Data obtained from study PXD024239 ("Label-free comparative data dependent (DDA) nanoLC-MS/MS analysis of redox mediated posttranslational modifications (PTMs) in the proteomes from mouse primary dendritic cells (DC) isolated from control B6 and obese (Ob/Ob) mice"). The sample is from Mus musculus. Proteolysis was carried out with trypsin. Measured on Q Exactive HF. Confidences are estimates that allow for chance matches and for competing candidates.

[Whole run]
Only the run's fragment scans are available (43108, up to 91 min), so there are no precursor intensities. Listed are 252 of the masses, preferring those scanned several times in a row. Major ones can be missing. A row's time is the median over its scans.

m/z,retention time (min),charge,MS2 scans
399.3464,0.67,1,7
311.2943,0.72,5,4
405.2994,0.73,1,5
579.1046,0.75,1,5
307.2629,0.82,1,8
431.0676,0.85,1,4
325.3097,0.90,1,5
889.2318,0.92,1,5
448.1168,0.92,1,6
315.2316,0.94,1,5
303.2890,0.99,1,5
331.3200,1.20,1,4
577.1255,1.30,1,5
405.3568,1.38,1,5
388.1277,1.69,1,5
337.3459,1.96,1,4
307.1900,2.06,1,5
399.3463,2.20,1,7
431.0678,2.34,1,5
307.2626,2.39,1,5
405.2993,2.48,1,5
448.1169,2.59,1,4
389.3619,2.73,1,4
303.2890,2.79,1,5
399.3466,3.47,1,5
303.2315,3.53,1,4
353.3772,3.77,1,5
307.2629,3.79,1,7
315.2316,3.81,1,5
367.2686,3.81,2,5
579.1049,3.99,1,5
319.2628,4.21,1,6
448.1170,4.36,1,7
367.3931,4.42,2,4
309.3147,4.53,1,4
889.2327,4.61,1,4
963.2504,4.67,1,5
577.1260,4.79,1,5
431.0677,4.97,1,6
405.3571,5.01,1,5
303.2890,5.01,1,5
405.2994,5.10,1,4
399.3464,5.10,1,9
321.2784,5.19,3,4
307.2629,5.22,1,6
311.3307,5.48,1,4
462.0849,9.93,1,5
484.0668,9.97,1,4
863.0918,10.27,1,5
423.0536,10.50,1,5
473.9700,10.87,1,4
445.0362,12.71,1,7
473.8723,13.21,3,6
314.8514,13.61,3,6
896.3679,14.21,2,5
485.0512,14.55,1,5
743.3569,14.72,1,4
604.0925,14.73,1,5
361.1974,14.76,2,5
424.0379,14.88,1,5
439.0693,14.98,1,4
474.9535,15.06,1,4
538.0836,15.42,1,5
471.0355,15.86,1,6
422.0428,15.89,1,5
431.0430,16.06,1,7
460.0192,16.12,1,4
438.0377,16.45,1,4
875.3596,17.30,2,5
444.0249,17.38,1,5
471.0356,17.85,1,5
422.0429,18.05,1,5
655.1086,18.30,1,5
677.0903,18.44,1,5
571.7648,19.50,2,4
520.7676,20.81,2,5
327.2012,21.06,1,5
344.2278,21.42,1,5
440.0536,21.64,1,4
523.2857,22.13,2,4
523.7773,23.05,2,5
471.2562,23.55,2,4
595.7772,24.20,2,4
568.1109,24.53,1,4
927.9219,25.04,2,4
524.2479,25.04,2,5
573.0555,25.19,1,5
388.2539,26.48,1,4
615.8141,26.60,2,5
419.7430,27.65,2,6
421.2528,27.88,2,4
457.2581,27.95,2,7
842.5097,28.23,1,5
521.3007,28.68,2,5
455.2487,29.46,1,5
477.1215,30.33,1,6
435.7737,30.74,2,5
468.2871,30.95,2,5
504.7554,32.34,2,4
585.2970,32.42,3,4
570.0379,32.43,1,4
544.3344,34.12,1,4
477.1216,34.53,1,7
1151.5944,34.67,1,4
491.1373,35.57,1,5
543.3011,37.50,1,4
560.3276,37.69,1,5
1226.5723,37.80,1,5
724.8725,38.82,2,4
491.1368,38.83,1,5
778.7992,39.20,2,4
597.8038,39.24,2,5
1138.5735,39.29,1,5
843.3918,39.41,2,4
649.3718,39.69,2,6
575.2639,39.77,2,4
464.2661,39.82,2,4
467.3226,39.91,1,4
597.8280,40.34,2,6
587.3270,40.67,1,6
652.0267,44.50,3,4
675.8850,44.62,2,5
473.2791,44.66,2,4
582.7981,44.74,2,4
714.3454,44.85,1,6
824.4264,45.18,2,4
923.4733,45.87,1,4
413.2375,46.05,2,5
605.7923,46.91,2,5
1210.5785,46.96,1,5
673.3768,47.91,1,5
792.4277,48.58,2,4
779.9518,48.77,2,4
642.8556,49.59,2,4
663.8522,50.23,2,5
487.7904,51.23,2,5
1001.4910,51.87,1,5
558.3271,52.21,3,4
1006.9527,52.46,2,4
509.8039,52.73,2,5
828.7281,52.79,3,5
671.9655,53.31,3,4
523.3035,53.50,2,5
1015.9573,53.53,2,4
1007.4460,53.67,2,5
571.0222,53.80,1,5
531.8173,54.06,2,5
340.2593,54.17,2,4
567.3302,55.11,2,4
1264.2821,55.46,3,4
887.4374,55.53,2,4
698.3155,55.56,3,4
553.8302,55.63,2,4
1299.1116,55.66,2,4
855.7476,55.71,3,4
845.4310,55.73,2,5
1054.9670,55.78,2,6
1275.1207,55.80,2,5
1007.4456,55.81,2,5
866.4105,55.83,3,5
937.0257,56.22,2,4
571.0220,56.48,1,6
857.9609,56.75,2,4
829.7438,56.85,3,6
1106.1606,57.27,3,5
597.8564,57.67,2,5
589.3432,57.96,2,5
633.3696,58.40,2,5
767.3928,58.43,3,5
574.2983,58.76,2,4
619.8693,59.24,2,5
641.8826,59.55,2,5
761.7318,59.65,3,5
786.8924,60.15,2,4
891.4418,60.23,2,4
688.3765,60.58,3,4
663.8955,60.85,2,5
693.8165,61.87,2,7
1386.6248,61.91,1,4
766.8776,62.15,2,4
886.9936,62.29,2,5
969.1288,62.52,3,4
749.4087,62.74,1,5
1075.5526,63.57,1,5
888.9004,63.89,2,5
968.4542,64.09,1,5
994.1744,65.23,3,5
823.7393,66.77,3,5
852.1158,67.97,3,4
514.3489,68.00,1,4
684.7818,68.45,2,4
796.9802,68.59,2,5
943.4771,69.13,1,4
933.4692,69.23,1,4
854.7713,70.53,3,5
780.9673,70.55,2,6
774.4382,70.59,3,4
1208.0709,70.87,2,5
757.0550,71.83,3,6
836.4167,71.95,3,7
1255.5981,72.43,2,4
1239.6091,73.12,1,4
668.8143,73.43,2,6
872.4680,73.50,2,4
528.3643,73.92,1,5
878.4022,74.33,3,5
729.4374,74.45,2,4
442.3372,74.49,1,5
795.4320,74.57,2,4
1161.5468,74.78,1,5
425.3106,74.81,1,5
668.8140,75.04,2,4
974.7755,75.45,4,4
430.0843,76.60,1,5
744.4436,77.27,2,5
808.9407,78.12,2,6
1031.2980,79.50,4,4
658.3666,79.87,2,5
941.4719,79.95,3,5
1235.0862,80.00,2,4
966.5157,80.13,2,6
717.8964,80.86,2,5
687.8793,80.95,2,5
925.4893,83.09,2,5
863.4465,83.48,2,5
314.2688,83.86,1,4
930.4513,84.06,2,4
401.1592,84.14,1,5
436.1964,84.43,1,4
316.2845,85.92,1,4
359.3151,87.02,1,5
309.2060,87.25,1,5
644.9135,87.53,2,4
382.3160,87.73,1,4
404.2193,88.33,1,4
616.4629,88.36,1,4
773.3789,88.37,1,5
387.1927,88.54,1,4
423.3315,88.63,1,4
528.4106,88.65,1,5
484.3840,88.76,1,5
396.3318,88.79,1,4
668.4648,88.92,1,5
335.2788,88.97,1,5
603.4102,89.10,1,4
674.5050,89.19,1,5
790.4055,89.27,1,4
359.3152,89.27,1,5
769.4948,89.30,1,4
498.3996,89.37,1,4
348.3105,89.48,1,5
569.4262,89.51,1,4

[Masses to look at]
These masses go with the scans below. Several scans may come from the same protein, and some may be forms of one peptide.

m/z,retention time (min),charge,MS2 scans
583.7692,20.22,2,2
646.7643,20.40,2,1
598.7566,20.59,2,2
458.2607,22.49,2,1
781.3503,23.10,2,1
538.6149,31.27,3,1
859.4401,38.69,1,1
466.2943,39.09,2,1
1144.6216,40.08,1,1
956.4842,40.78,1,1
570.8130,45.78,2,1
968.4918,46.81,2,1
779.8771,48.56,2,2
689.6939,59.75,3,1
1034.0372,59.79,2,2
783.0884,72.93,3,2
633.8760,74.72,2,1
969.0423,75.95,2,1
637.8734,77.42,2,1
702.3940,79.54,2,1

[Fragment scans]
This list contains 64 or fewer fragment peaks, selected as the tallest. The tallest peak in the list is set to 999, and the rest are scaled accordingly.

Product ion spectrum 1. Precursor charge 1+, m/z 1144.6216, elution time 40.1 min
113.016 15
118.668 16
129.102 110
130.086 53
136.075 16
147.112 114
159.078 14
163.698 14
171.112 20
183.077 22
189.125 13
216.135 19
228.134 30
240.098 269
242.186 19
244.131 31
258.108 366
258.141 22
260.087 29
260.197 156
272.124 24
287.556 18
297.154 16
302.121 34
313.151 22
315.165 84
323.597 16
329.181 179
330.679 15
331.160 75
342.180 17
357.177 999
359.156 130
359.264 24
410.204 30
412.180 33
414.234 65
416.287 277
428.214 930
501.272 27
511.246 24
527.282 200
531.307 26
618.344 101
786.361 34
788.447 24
Proposed peptides:
* [+42.0106]-ASGVAVSDGVIK 0.99
Labelled peaks:
- y1-H2O, 129.102
- y1, 147.112
- internal-VA, 171.112
- internal-GVA, 228.134
- y2-H2O, 242.186
- internal-SGV, 244.131
- b3, 258.108
- internal-SDG, 260.087
- y2, 260.197
- internal-DGV, 272.124
- internal-SGVA, 315.165
- a4, 329.181
- b4, 357.177
- internal-VSDG, 359.156
- y3, 359.264
- y4, 416.287
- b5, 428.214
- b6, 527.282
- y6, 618.344
- b9, 786.361
- y8, 788.447

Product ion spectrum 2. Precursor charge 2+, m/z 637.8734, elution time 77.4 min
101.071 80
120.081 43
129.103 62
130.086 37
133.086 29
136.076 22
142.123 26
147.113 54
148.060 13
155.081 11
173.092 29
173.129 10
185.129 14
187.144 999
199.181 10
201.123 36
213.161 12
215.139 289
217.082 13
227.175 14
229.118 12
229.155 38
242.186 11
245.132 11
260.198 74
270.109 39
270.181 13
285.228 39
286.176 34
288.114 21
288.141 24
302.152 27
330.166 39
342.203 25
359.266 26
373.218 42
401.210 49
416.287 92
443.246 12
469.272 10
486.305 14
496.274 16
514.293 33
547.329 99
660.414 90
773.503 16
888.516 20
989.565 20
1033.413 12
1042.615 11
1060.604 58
Proposed peptides:
* TLATDILMGVLK 0.99
Labelled peaks:
- y1-H2O, 129.103
- y1-NH3, 130.086
- y1, 147.113
- internal-AT-H2O, 155.081
- internal-AT, 173.092
- internal-LA, 185.129
- a2, 187.144
- internal-IL-CO, 199.181
- internal-DI-CO, 201.123
- internal-VL, 213.161
- b2, 215.139
- internal-TD, 217.082
- internal-IL, 227.175
- internal-DI, 229.118
- y2-H2O, 242.186
- internal-LM, 245.132
- y2, 260.198
- internal-GVL, 270.181
- b3, 286.176
- internal-MGV, 288.141
- internal-LMG, 302.152
- internal-TDI, 330.166
- internal-DIL, 342.203
- y3, 359.266
- y4, 416.287
- y5, 547.329
- y6, 660.414
- y7, 773.503
- y8, 888.516
- y9, 989.565
- y10, 1060.604

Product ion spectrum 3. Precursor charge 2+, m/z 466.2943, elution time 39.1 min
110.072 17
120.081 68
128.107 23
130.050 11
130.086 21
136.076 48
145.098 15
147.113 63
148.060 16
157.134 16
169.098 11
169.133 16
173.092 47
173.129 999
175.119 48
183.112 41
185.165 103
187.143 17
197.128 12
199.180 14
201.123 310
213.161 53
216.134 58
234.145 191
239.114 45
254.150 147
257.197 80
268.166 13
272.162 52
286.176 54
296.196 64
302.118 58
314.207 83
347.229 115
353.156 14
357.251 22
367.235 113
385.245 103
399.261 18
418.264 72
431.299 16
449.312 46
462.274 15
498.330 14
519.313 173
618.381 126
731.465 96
Proposed peptides:
* SLLVTAISK 0.99
Labelled peaks:
- y1-NH3, 130.086
- internal-TA-CO, 145.098
- y1, 147.113
- internal-TA, 173.092
- a2, 173.129
- b2-H2O, 183.112
- internal-LV-CO, 185.165
- b2, 201.123
- internal-LV, 213.161
- y2-H2O, 216.134
- y2, 234.145
- internal-VTA-H2O, 254.150
- internal-TAI-H2O, 268.166
- internal-VTA, 272.162
- internal-TAI, 286.176
- b3-H2O, 296.196
- b3, 314.207
- y3, 347.229
- internal-LVTA, 385.245
- y4, 418.264
- y5, 519.313
- y6, 618.381
- y7, 731.465

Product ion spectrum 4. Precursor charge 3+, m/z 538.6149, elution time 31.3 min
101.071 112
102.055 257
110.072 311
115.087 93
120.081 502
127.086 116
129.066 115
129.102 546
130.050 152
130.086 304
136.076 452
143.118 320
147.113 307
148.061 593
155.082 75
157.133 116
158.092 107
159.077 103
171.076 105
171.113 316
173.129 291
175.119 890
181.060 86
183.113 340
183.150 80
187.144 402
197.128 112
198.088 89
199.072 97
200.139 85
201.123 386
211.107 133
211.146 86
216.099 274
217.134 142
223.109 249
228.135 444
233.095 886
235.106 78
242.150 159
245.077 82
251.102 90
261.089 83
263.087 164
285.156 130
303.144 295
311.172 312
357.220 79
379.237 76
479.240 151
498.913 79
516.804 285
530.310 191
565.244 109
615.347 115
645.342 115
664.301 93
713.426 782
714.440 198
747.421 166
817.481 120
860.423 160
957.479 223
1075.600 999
Proposed peptides:
* LNTIGSAPSQDHVFK 0.99
Labelled peaks:
- Imm-Q, 101.071
- Imm-H, 110.072
- Imm-F, 120.081
- y1-H2O, 129.102
- y1-NH3, 130.086
- y1, 147.113
- y3 2+, 197.128
- internal-GSA-H2O, 198.088
- a2, 200.139
- b2-NH3, 211.107
- internal-GSA, 216.099
- b2, 228.135
- b3-H2O, 311.172
- y8 2+, 479.240
- y4, 530.310
- y5, 645.342
- internal-PSQDHV, 664.301
- y7, 860.423
- y8, 957.479

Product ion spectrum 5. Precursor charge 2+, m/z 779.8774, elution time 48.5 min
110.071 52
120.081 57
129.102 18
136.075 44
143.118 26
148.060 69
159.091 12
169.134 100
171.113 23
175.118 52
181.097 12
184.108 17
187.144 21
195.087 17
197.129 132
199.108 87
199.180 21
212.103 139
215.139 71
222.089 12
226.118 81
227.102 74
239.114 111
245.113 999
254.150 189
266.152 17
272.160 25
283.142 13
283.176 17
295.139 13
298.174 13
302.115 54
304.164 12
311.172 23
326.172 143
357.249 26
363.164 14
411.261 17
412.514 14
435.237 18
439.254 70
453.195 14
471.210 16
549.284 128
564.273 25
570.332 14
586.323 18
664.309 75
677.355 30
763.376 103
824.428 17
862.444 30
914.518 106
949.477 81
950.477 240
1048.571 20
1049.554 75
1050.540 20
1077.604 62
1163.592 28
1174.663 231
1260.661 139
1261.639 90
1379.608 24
Proposed peptides:
* THPVEIFYTPEPE 0.99
Labelled peaks:
- Imm-H, 110.071
- Imm-F, 120.081
- Imm-Y, 136.075
- y1, 148.060
- y2-H2O, 227.102
- b2, 239.114
- y2, 245.113
- internal-PVE, 326.172
- b4, 435.237
- internal-PVEI, 439.254
- y4-H2O, 453.195
- y4, 471.210
- b5, 564.273
- internal-PVEIF, 586.323
- b6, 677.355
- b7, 824.428

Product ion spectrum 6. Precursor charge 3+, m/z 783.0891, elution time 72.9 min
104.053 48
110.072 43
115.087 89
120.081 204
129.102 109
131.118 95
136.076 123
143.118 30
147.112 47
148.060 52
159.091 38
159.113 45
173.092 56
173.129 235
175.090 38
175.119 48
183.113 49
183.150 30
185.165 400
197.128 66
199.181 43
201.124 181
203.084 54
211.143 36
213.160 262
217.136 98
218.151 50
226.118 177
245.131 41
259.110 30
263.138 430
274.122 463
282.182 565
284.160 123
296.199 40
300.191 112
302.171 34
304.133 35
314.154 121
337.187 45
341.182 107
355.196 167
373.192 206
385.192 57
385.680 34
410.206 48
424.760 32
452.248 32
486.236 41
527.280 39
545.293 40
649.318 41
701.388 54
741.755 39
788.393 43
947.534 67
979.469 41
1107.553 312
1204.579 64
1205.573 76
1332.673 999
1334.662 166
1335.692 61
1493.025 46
Proposed peptides:
* VLSITAMLSVPQC[+57.0215]FVRPTEAK 0.90
Labelled peaks:
- Imm-M, 104.053
- Imm-F, 120.081
- y1-H2O, 129.102
- y1, 147.112
- internal-TA, 173.092
- internal-AM-CO, 175.090
- a2, 185.165
- internal-VP, 197.128
- y2-NH3, 201.124
- internal-AM, 203.084
- b2, 213.160
- internal-ML-CO, 217.136
- y2, 218.151
- internal-PQ, 226.118
- internal-ML, 245.131
- b3-H2O, 282.182
- internal-SVP, 284.160
- b3, 300.191
- internal-SIT, 302.171
- internal-TAM, 304.133
- y5-H2O, 527.280
- y5, 545.293
- y6, 701.388
- y8, 947.534
- y9, 1107.553
- y11, 1332.673

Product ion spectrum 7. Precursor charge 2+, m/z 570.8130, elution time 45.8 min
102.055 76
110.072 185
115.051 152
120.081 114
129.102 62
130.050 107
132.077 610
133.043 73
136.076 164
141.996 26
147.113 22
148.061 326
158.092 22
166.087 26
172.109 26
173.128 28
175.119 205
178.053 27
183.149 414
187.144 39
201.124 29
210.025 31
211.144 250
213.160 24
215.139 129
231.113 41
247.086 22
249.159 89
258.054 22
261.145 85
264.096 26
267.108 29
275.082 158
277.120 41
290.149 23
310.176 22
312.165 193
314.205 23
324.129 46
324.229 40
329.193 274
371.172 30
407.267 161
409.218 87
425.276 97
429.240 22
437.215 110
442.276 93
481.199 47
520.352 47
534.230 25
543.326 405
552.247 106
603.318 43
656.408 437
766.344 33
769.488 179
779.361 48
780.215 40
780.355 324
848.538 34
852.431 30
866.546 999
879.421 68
Proposed peptides:
* NC[+57.0215]PLLTIPGR 0.99
Labelled peaks:
- Imm-C(cam), 133.043
- y1-NH3, 158.092
- y1, 175.119
- a2, 247.086
- b2-NH3, 258.054
- b2, 275.082
- y3-NH3, 312.165
- internal-PLL, 324.229
- y3, 329.193
- internal-C[+57.0215]PL, 371.172
- internal-PLLT, 425.276
- y4, 442.276
- y5, 543.326
- y6, 656.408
- y7, 769.488
- y8-H2O, 848.538
- y8, 866.546

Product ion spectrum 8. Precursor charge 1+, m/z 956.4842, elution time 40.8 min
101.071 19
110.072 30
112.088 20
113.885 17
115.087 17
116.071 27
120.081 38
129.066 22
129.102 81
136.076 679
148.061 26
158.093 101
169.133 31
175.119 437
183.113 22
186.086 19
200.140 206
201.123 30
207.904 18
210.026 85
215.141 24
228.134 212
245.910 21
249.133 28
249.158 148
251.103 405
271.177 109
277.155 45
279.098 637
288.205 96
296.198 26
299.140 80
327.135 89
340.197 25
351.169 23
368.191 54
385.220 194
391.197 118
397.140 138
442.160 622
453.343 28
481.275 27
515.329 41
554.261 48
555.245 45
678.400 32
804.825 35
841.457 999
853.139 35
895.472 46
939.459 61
Proposed peptides:
* DYYINIR 0.99
Labelled peaks:
- Imm-R-NH3, 112.088
- Imm-Y, 136.076
- y1, 175.119
- internal-IN-CO, 200.140
- internal-IN, 228.134
- internal-YI-CO, 249.158
- a2, 251.103
- internal-YI, 277.155
- b2, 279.098
- y2, 288.205
- internal-YY-CO, 299.140
- internal-YY, 327.135
- internal-YIN, 391.197
- b3, 442.160
- y4, 515.329
- internal-YYIN, 554.261
- b4, 555.245
- y5, 678.400
- y6, 841.457
- precursor-NH3, 939.459

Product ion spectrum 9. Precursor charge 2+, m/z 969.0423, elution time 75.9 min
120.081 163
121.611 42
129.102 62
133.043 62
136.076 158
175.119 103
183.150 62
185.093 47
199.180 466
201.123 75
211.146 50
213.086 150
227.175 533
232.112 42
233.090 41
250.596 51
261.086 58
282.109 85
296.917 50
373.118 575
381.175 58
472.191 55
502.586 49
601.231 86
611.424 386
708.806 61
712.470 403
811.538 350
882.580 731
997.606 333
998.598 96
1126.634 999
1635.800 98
Proposed peptides:
* LLLPDC[+57.0215]VEDAVTPIILR 0.99
Labelled peaks:
- Imm-C(cam), 133.043
- y1, 175.119
- internal-LP-CO, 183.150
- internal-PD-CO, 185.093
- a2, 199.180
- internal-VT, 201.123
- internal-LP, 211.146
- internal-PD, 213.086
- b2, 227.175
- internal-PDC[+57.0215], 373.118
- internal-PDC[+57.0215]VE, 601.231
- y5, 611.424
- y6, 712.470
- y7, 811.538
- y8, 882.580
- y9, 997.606
- y10, 1126.634

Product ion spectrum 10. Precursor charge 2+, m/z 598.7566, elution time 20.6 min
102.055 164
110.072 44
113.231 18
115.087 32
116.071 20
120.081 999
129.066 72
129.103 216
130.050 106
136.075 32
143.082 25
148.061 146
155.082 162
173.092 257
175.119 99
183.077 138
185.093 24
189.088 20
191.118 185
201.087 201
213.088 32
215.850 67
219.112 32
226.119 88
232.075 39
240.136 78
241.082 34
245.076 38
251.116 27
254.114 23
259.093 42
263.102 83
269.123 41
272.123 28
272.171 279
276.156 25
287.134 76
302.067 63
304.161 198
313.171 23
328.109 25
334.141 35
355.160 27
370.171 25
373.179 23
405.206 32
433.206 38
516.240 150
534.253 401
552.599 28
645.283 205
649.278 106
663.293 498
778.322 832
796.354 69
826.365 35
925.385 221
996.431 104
Proposed peptides:
* EAAFDETERE 0.99
Labelled peaks:
- a1, 102.055
- internal-AA-CO, 115.087
- Imm-F, 120.081
- y1-H2O, 130.050
- internal-AA, 143.082
- y1, 148.061
- a2, 173.092
- b2-H2O, 183.077
- internal-AF-CO, 191.118
- b2, 201.087
- internal-AF, 219.112
- internal-DE, 245.076
- b3-H2O, 254.114
- internal-FD, 263.102
- b3, 272.123
- y2-NH3, 287.134
- y2, 304.161
- internal-AFD, 334.141
- y3, 433.206
- y4-H2O, 516.240
- y4, 534.253
- y5-H2O, 645.283
- y5, 663.293
- y6, 778.322
- y7, 925.385
- y8, 996.431

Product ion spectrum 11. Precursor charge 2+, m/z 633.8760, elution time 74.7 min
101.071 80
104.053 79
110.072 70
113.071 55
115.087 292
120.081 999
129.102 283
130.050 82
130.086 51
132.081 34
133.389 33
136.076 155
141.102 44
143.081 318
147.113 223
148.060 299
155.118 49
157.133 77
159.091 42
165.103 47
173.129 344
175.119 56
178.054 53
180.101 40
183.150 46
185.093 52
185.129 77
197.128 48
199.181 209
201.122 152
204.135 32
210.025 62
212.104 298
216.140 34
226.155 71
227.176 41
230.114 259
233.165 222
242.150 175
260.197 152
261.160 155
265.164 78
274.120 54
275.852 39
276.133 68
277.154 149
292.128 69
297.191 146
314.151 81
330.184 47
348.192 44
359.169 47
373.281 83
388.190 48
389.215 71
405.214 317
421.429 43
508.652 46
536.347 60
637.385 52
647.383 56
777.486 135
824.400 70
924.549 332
Proposed peptides:
* AASLFLQYLLK 0.99
Labelled peaks:
- Imm-Q, 101.071
- a2, 115.087
- Imm-F, 120.081
- y1-H2O, 129.102
- y1-NH3, 130.086
- Imm-Y, 136.076
- b2, 143.081
- y1, 147.113
- internal-SL-CO, 173.129
- internal-LL-CO, 199.181
- internal-SL, 201.122
- b3-H2O, 212.104
- internal-LL, 227.176
- b3, 230.114
- internal-LF-CO, 233.165
- internal-LQ, 242.150
- y2, 260.197
- internal-LF, 261.160
- internal-YL, 277.154
- internal-QY, 292.128
- internal-SLF-H2O, 330.184
- internal-SLF, 348.192
- y3, 373.281
- internal-FLQ, 389.215
- internal-LQY, 405.214
- y4, 536.347
- y6, 777.486
- y7, 924.549

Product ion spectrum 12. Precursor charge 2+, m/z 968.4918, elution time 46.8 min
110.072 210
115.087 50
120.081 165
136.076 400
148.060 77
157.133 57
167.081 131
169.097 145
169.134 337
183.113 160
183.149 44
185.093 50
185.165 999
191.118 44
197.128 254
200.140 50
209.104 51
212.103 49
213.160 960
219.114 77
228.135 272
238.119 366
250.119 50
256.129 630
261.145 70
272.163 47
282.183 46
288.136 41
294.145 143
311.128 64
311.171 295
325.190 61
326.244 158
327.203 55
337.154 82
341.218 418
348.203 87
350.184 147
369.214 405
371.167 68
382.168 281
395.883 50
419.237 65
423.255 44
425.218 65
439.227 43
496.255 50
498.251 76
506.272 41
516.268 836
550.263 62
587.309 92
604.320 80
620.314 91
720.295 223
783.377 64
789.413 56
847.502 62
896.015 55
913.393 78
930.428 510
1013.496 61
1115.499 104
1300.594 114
Proposed peptides:
* VILNPVNAGQPLHASNYE 0.75
Labelled peaks:
- Imm-H, 110.072
- Imm-Y, 136.076
- y1, 148.060
- a2, 185.165
- b2, 213.160
- y2, 311.128
- internal-NPV, 311.171
- internal-LNP, 325.190
- b3, 326.244
- internal-ILN, 341.218
- internal-PLH, 348.203
- internal-NAGQ, 371.167
- internal-PLHA, 419.237
- internal-NPVN, 425.218
- internal-PVNAG, 439.227
- internal-PLHAS, 506.272
- internal-PLHASN, 620.314
- y6, 720.295
- y8, 930.428
- y12, 1300.594

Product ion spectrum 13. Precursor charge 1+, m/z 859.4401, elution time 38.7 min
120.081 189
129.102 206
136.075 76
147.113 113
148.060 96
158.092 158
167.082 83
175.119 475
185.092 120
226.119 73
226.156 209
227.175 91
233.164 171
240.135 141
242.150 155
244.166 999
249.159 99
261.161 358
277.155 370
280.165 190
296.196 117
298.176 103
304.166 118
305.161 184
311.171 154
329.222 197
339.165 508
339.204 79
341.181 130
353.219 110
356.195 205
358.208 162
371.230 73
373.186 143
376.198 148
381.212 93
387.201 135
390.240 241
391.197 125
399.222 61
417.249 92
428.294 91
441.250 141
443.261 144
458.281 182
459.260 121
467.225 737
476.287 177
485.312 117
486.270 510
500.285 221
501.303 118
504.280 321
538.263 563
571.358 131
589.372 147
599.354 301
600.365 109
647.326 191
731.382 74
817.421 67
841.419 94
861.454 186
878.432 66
Proposed peptides:
* [-17.0265]-QNLQAFR 0.99
Labelled peaks:
- Imm-F, 120.081
- y1, 175.119
- a3, 311.171
- b3, 339.165
- internal-NLQ, 356.195
- b4, 467.225
- b5, 538.263
- y6-NH3, 731.382
- precursor-H2O, 841.419

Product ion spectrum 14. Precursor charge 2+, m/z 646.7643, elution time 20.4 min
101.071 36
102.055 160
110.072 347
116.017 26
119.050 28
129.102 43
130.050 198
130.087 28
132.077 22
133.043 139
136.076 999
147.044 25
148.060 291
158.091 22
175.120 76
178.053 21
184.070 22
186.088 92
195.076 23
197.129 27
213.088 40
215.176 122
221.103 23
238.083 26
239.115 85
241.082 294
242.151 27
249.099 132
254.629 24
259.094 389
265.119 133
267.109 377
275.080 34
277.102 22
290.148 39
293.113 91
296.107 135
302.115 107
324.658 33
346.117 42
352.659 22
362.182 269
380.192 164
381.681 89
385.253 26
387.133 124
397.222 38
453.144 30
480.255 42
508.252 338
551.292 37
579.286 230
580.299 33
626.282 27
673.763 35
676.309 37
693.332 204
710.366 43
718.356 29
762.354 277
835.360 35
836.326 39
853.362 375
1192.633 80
Proposed peptides:
* HELQANC[+57.0215]YEE 0.99
Labelled peaks:
- Imm-Q, 101.071
- Imm-E, 102.055
- Imm-H, 110.072
- y1-H2O, 130.050
- Imm-C(cam), 133.043
- Imm-Y, 136.076
- y1, 148.060
- internal-AN-CO, 158.091
- internal-AN, 186.088
- a2, 239.115
- internal-LQ, 242.151
- b2-H2O, 249.099
- y2-H2O, 259.094
- internal-YE-CO, 265.119
- b2, 267.109
- internal-NC[+57.0215], 275.080
- y2, 277.102
- b5 2+, 290.148
- internal-YE, 293.113
- internal-ANC[+57.0215], 346.117
- b3-H2O, 362.182
- b3, 380.192
- internal-C[+57.0215]YE, 453.144
- a4, 480.255
- b4, 508.252
- a5, 551.292
- b5, 579.286
- b6-NH3, 676.309
- b6, 693.332
- b7, 853.362

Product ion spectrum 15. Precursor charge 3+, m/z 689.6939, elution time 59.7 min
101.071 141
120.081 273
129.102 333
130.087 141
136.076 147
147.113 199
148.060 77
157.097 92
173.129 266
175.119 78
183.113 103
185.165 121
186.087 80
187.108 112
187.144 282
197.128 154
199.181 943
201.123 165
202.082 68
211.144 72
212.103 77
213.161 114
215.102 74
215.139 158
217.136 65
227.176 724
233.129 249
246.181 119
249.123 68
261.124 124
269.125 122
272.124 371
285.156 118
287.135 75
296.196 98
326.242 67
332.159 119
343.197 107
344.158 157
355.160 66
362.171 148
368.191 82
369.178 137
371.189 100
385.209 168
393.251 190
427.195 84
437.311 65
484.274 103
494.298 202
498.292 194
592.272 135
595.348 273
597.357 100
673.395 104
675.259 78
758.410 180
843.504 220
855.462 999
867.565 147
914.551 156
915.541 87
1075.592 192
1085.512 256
Proposed peptides:
* ILVGDVGQTVDDPYTTFVK 0.99
Labelled peaks:
- Imm-Q, 101.071
- Imm-F, 120.081
- y1-H2O, 129.102
- y1-NH3, 130.087
- Imm-Y, 136.076
- y1, 147.113
- internal-VG, 157.097
- internal-TV-CO, 173.129
- internal-TV-H2O, 183.113
- internal-LV-CO, 185.165
- internal-GQ, 186.087
- internal-DV-CO, 187.108
- y3 2+, 197.128
- a2, 199.181
- internal-TV, 201.123
- internal-LV, 213.161
- internal-DV, 215.102
- b2, 227.176
- internal-PY-CO, 233.129
- y2, 246.181
- internal-TF, 249.123
- internal-PY, 261.124
- internal-GQT-H2O, 269.125
- internal-VGD, 272.124
- internal-VGQ, 285.156
- internal-GQT, 287.135
- b3, 326.242
- internal-PYT-H2O, 344.158
- internal-PYT, 362.171
- internal-LVGD, 385.209
- y3, 393.251
- y4, 494.298
- b5, 498.292
- y5, 595.348
- b6, 597.357
- y6, 758.410
- y7, 855.462
- y9, 1085.512

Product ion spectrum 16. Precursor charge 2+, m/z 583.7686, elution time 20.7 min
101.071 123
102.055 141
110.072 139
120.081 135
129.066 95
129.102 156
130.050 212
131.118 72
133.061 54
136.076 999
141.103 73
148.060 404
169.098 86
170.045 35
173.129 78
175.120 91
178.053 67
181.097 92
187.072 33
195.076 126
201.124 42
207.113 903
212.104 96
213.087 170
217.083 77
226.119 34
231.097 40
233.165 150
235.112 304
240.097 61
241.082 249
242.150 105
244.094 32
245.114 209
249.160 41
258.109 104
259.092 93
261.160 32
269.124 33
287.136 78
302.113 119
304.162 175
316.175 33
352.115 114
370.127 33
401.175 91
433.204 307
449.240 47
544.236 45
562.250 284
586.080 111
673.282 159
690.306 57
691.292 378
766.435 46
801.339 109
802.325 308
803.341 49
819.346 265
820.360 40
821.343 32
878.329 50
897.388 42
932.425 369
Proposed peptides:
* AYLQEEERE 0.99
Labelled peaks:
- Imm-Q, 101.071
- Imm-E, 102.055
- y1-H2O, 130.050
- Imm-Y, 136.076
- y1, 148.060
- a2, 207.113
- internal-EE-CO, 231.097
- b2, 235.112
- internal-QE-H2O, 240.097
- internal-EE-H2O, 241.082
- internal-LQ, 242.150
- internal-QE, 258.109
- internal-EE, 259.092
- y2-NH3, 287.136
- y2, 304.162
- y6-H2O 2+, 401.175
- y3, 433.204
- y4-H2O, 544.236
- y4, 562.250
- y5-H2O, 673.282
- y5, 691.292
- y6-H2O, 801.339
- y6-NH3, 802.325
- y6, 819.346
- y7, 932.425

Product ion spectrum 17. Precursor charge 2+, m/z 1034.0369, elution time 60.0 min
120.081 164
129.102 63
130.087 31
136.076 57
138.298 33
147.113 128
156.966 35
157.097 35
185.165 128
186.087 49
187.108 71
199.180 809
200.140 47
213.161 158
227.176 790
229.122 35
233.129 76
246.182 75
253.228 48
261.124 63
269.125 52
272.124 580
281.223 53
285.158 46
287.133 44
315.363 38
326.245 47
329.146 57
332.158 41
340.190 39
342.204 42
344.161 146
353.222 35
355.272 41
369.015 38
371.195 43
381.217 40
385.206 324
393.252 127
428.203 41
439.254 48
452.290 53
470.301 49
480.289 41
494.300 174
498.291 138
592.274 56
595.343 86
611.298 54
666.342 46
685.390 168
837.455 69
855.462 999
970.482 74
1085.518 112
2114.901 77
Same neutral mass as scan 15, at another charge and at about the same time. Recurring here: that scan's b5, y1, y2, y3, y4, y5, y7 and y9.
Proposed peptides:
* ILVGDVGQTVDDPYTTFVK 0.99
Labelled peaks:
- Imm-F, 120.081
- y1-H2O, 129.102
- y1-NH3, 130.087
- Imm-Y, 136.076
- y1, 147.113
- internal-VG, 157.097
- internal-LV-CO, 185.165
- internal-GQ, 186.087
- a2, 199.180
- internal-LV, 213.161
- b2, 227.176
- internal-PY-CO, 233.129
- y2, 246.182
- internal-PY, 261.124
- internal-GQT-H2O, 269.125
- internal-VGD, 272.124
- internal-VGQ, 285.158
- internal-GQT, 287.133
- b3, 326.245
- internal-GDVG, 329.146
- internal-VGDV, 371.195
- internal-LVGD, 385.206
- y3, 393.252
- a5, 470.301
- b5-H2O, 480.289
- y4, 494.300
- b5, 498.291
- y5, 595.343
- y7-H2O, 837.455
- y7, 855.462
- y8, 970.482
- y9, 1085.518

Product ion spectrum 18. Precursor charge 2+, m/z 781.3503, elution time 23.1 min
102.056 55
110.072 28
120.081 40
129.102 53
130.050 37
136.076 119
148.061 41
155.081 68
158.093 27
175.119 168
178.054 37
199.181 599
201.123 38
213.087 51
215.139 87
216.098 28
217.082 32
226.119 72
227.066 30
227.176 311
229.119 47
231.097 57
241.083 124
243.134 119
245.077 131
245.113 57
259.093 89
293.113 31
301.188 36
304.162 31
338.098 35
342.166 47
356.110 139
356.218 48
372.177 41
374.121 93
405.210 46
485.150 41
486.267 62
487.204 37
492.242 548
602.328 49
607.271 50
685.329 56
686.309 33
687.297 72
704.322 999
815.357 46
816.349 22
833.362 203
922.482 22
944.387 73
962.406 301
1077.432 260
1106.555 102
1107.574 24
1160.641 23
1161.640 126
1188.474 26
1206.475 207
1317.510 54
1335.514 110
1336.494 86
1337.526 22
Proposed peptides:
* ILEEDEEPDSTER 0.99
Labelled peaks:
- Imm-E, 102.056
- y1-NH3, 158.093
- y1, 175.119
- a2, 199.181
- internal-PD, 213.087
- internal-LE-CO, 215.139
- internal-ED-CO, 217.082
- internal-ED-H2O, 227.066
- b2, 227.176
- internal-TE, 231.097
- internal-EE-H2O, 241.083
- internal-LE, 243.134
- internal-ED, 245.077
- internal-EE, 259.093
- y2, 304.162
- internal-EED-H2O, 356.110
- b3, 356.218
- internal-LEE, 372.177
- internal-EED, 374.121
- y3, 405.210
- internal-LEED, 487.204
- y4, 492.242
- y5, 607.271
- y6-H2O, 686.309
- y6-NH3, 687.297
- y6, 704.322
- y7-H2O, 815.357
- y7, 833.362
- y8-H2O, 944.387
- y8, 962.406
- y9, 1077.432
- y10-H2O, 1188.474
- y10, 1206.475
- y11-H2O, 1317.510
- y11, 1335.514

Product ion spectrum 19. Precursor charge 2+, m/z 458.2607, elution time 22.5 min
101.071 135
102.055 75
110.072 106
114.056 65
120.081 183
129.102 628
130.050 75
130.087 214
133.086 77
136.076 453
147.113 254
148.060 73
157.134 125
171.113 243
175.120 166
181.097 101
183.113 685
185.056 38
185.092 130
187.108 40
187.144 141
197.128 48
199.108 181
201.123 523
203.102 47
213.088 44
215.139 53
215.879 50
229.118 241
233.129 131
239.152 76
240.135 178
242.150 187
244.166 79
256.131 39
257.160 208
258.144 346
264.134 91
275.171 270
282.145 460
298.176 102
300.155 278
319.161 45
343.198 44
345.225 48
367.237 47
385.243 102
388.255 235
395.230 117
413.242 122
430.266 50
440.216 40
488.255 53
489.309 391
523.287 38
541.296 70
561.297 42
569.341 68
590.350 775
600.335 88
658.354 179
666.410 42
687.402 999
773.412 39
Proposed peptides:
* LDPTTLQK 0.99
Labelled peaks:
- Imm-Q, 101.071
- y1-H2O, 129.102
- y1-NH3, 130.087
- y1, 147.113
- a2, 201.123
- b2, 229.118
- y2-H2O, 257.160
- y2-NH3, 258.144
- y2, 275.171
- internal-PTT-H2O, 282.145
- a3, 298.176
- internal-PTT, 300.155
- internal-TLQ, 343.198
- y3, 388.255
- internal-PTTLQ, 541.296
- y5, 590.350
- y6, 687.402

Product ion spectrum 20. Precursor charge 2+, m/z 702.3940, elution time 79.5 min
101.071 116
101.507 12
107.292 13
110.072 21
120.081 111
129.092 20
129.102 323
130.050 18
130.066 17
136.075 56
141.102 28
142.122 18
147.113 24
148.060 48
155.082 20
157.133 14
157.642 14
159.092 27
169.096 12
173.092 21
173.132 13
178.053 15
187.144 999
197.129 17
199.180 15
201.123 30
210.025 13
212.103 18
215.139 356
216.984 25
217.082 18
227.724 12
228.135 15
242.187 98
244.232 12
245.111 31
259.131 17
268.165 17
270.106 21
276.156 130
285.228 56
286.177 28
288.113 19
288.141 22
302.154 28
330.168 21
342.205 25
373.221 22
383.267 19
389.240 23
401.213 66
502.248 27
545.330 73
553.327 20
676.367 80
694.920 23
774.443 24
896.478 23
Relative to scan 2, this peptide measures about 129.04 Da heavier. Shared peaks include that scan's b2 and b3. Shifted by that mass: scan 2's y1 to 276.156 (y2 here), y2 to 389.240 (y3 here), y4 to 545.330 (y5 here), y5 to 676.367 (y6 here).
Proposed peptides:
* TLATDILMGVLKE 0.99
Labelled peaks:
- y1-H2O, 130.050
- y1, 148.060
- internal-AT-H2O, 155.082
- internal-AT, 173.092
- a2, 187.144
- b2-H2O, 197.129
- b2, 215.139
- internal-TD, 217.082
- internal-LK, 242.187
- y2-NH3, 259.131
- b3-H2O, 268.165
- y2, 276.156
- b3, 286.177
- internal-LMG, 302.154
- internal-TDI, 330.168
- internal-DIL, 342.205
- y3, 389.240
- b5, 502.248
- y5, 545.330
- y6, 676.367

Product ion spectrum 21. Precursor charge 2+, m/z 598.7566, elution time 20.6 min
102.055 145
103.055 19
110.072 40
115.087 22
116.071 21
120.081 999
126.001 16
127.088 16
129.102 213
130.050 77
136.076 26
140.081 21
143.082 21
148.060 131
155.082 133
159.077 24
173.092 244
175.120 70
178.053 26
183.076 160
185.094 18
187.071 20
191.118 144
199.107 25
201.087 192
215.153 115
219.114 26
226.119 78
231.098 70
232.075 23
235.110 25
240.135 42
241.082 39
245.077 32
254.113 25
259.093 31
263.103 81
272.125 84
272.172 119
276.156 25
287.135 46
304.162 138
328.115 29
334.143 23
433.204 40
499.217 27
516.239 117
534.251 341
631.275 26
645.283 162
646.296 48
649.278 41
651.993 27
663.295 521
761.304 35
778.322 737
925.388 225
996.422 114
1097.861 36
The same precursor as scan 10 and at about the same time. Recurring here: scan 10's y1, y2, y3, y4, y5, y6, y7 and y8.
Proposed peptides:
* EAAFDETERE 0.99
Labelled peaks:
- a1, 102.055
- internal-AA-CO, 115.087
- Imm-F, 120.081
- y1-H2O, 130.050
- internal-AA, 143.082
- y1, 148.060
- a2, 173.092
- b2-H2O, 183.076
- internal-AF-CO, 191.118
- b2, 201.087
- internal-AF, 219.114
- internal-ET, 231.098
- internal-FD-CO, 235.110
- internal-DE, 245.077
- b3-H2O, 254.113
- internal-FD, 263.103
- b3, 272.125
- y2-NH3, 287.135
- y2, 304.162
- y3, 433.204
- y4-H2O, 516.239
- y4, 534.251
- y5-H2O, 645.283
- y5, 663.295
- y6, 778.322
- y7, 925.388
- y8, 996.422

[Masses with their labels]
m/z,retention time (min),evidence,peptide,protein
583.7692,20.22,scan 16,AYLQEEERE,Itpr3
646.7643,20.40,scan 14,HELQANC[+57.0215]YEE,Cfl1
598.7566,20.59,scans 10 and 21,EAAFDETERE,Rigi
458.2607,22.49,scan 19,LDPTTLQK,Itpr3
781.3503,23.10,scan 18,ILEEDEEPDSTER,Itpr3
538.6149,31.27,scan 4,LNTIGSAPSQDHVFK,Itgad
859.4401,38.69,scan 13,[-17.0265]-QNLQAFR,Rigi
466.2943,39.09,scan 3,SLLVTAISK,Dhx15
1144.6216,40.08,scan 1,[+42.0106]-ASGVAVSDGVIK,Cfl1
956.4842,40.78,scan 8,DYYINIR,Dhx15
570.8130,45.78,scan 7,NC[+57.0215]PLLTIPGR,Dhx15
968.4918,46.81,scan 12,VILNPVNAGQPLHASNYE (uncertain),"Itpr3, if the peptide is right"
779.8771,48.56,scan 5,THPVEIFYTPEPE,Dhx15
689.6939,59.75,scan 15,ILVGDVGQTVDDPYTTFVK,Cfl1
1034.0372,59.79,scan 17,ILVGDVGQTVDDPYTTFVK,Cfl1
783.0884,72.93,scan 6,VLSITAMLSVPQC[+57.0215]FVRPTEAK,Dhx15
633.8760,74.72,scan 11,AASLFLQYLLK,Rigi
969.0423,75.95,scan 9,LLLPDC[+57.0215]VEDAVTPIILR,Itgad
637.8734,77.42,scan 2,TLATDILMGVLK,Dhx15
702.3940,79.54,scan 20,TLATDILMGVLKE,Dhx15

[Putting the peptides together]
- Scans 1, 14, 15 and 17: 3 peptides of Cofilin-1 (Cfl1, P18760). These scans cover residues 2-13, 55-73 and 133-142 of its 166 residues.
- Scans 2, 3, 5, 6, 7, 8 and 20: 7 peptides of ATP-dependent RNA helicase DHX15 (Dhx15, O35286). These scans cover residues 266-278, 306-328, 455-463, 587-607 and 684-690 of its 795 residues.
- Scans 4 and 9: 2 peptides of Integrin alpha-D (Itgad, Q3V0T4). These scans cover residues 309-323 and 723-739 of its 1168 residues.
- Scans 10, 11, 13 and 21: 3 peptides of Antiviral innate immune response receptor RIG-I (Rigi, Q6Q899). These scans cover residues 7-13, 53-63 and 577-586 of its 926 residues.
- Scans 16, 18 and 19: 3 peptides of Inositol 1,4,5-trisphosphate-gated calcium channel ITPR3 (Itpr3, P70227). These scans cover residues 369-376, 2031-2039 and 2440-2452 of its 2670 residues. Scan 12 may belong here too.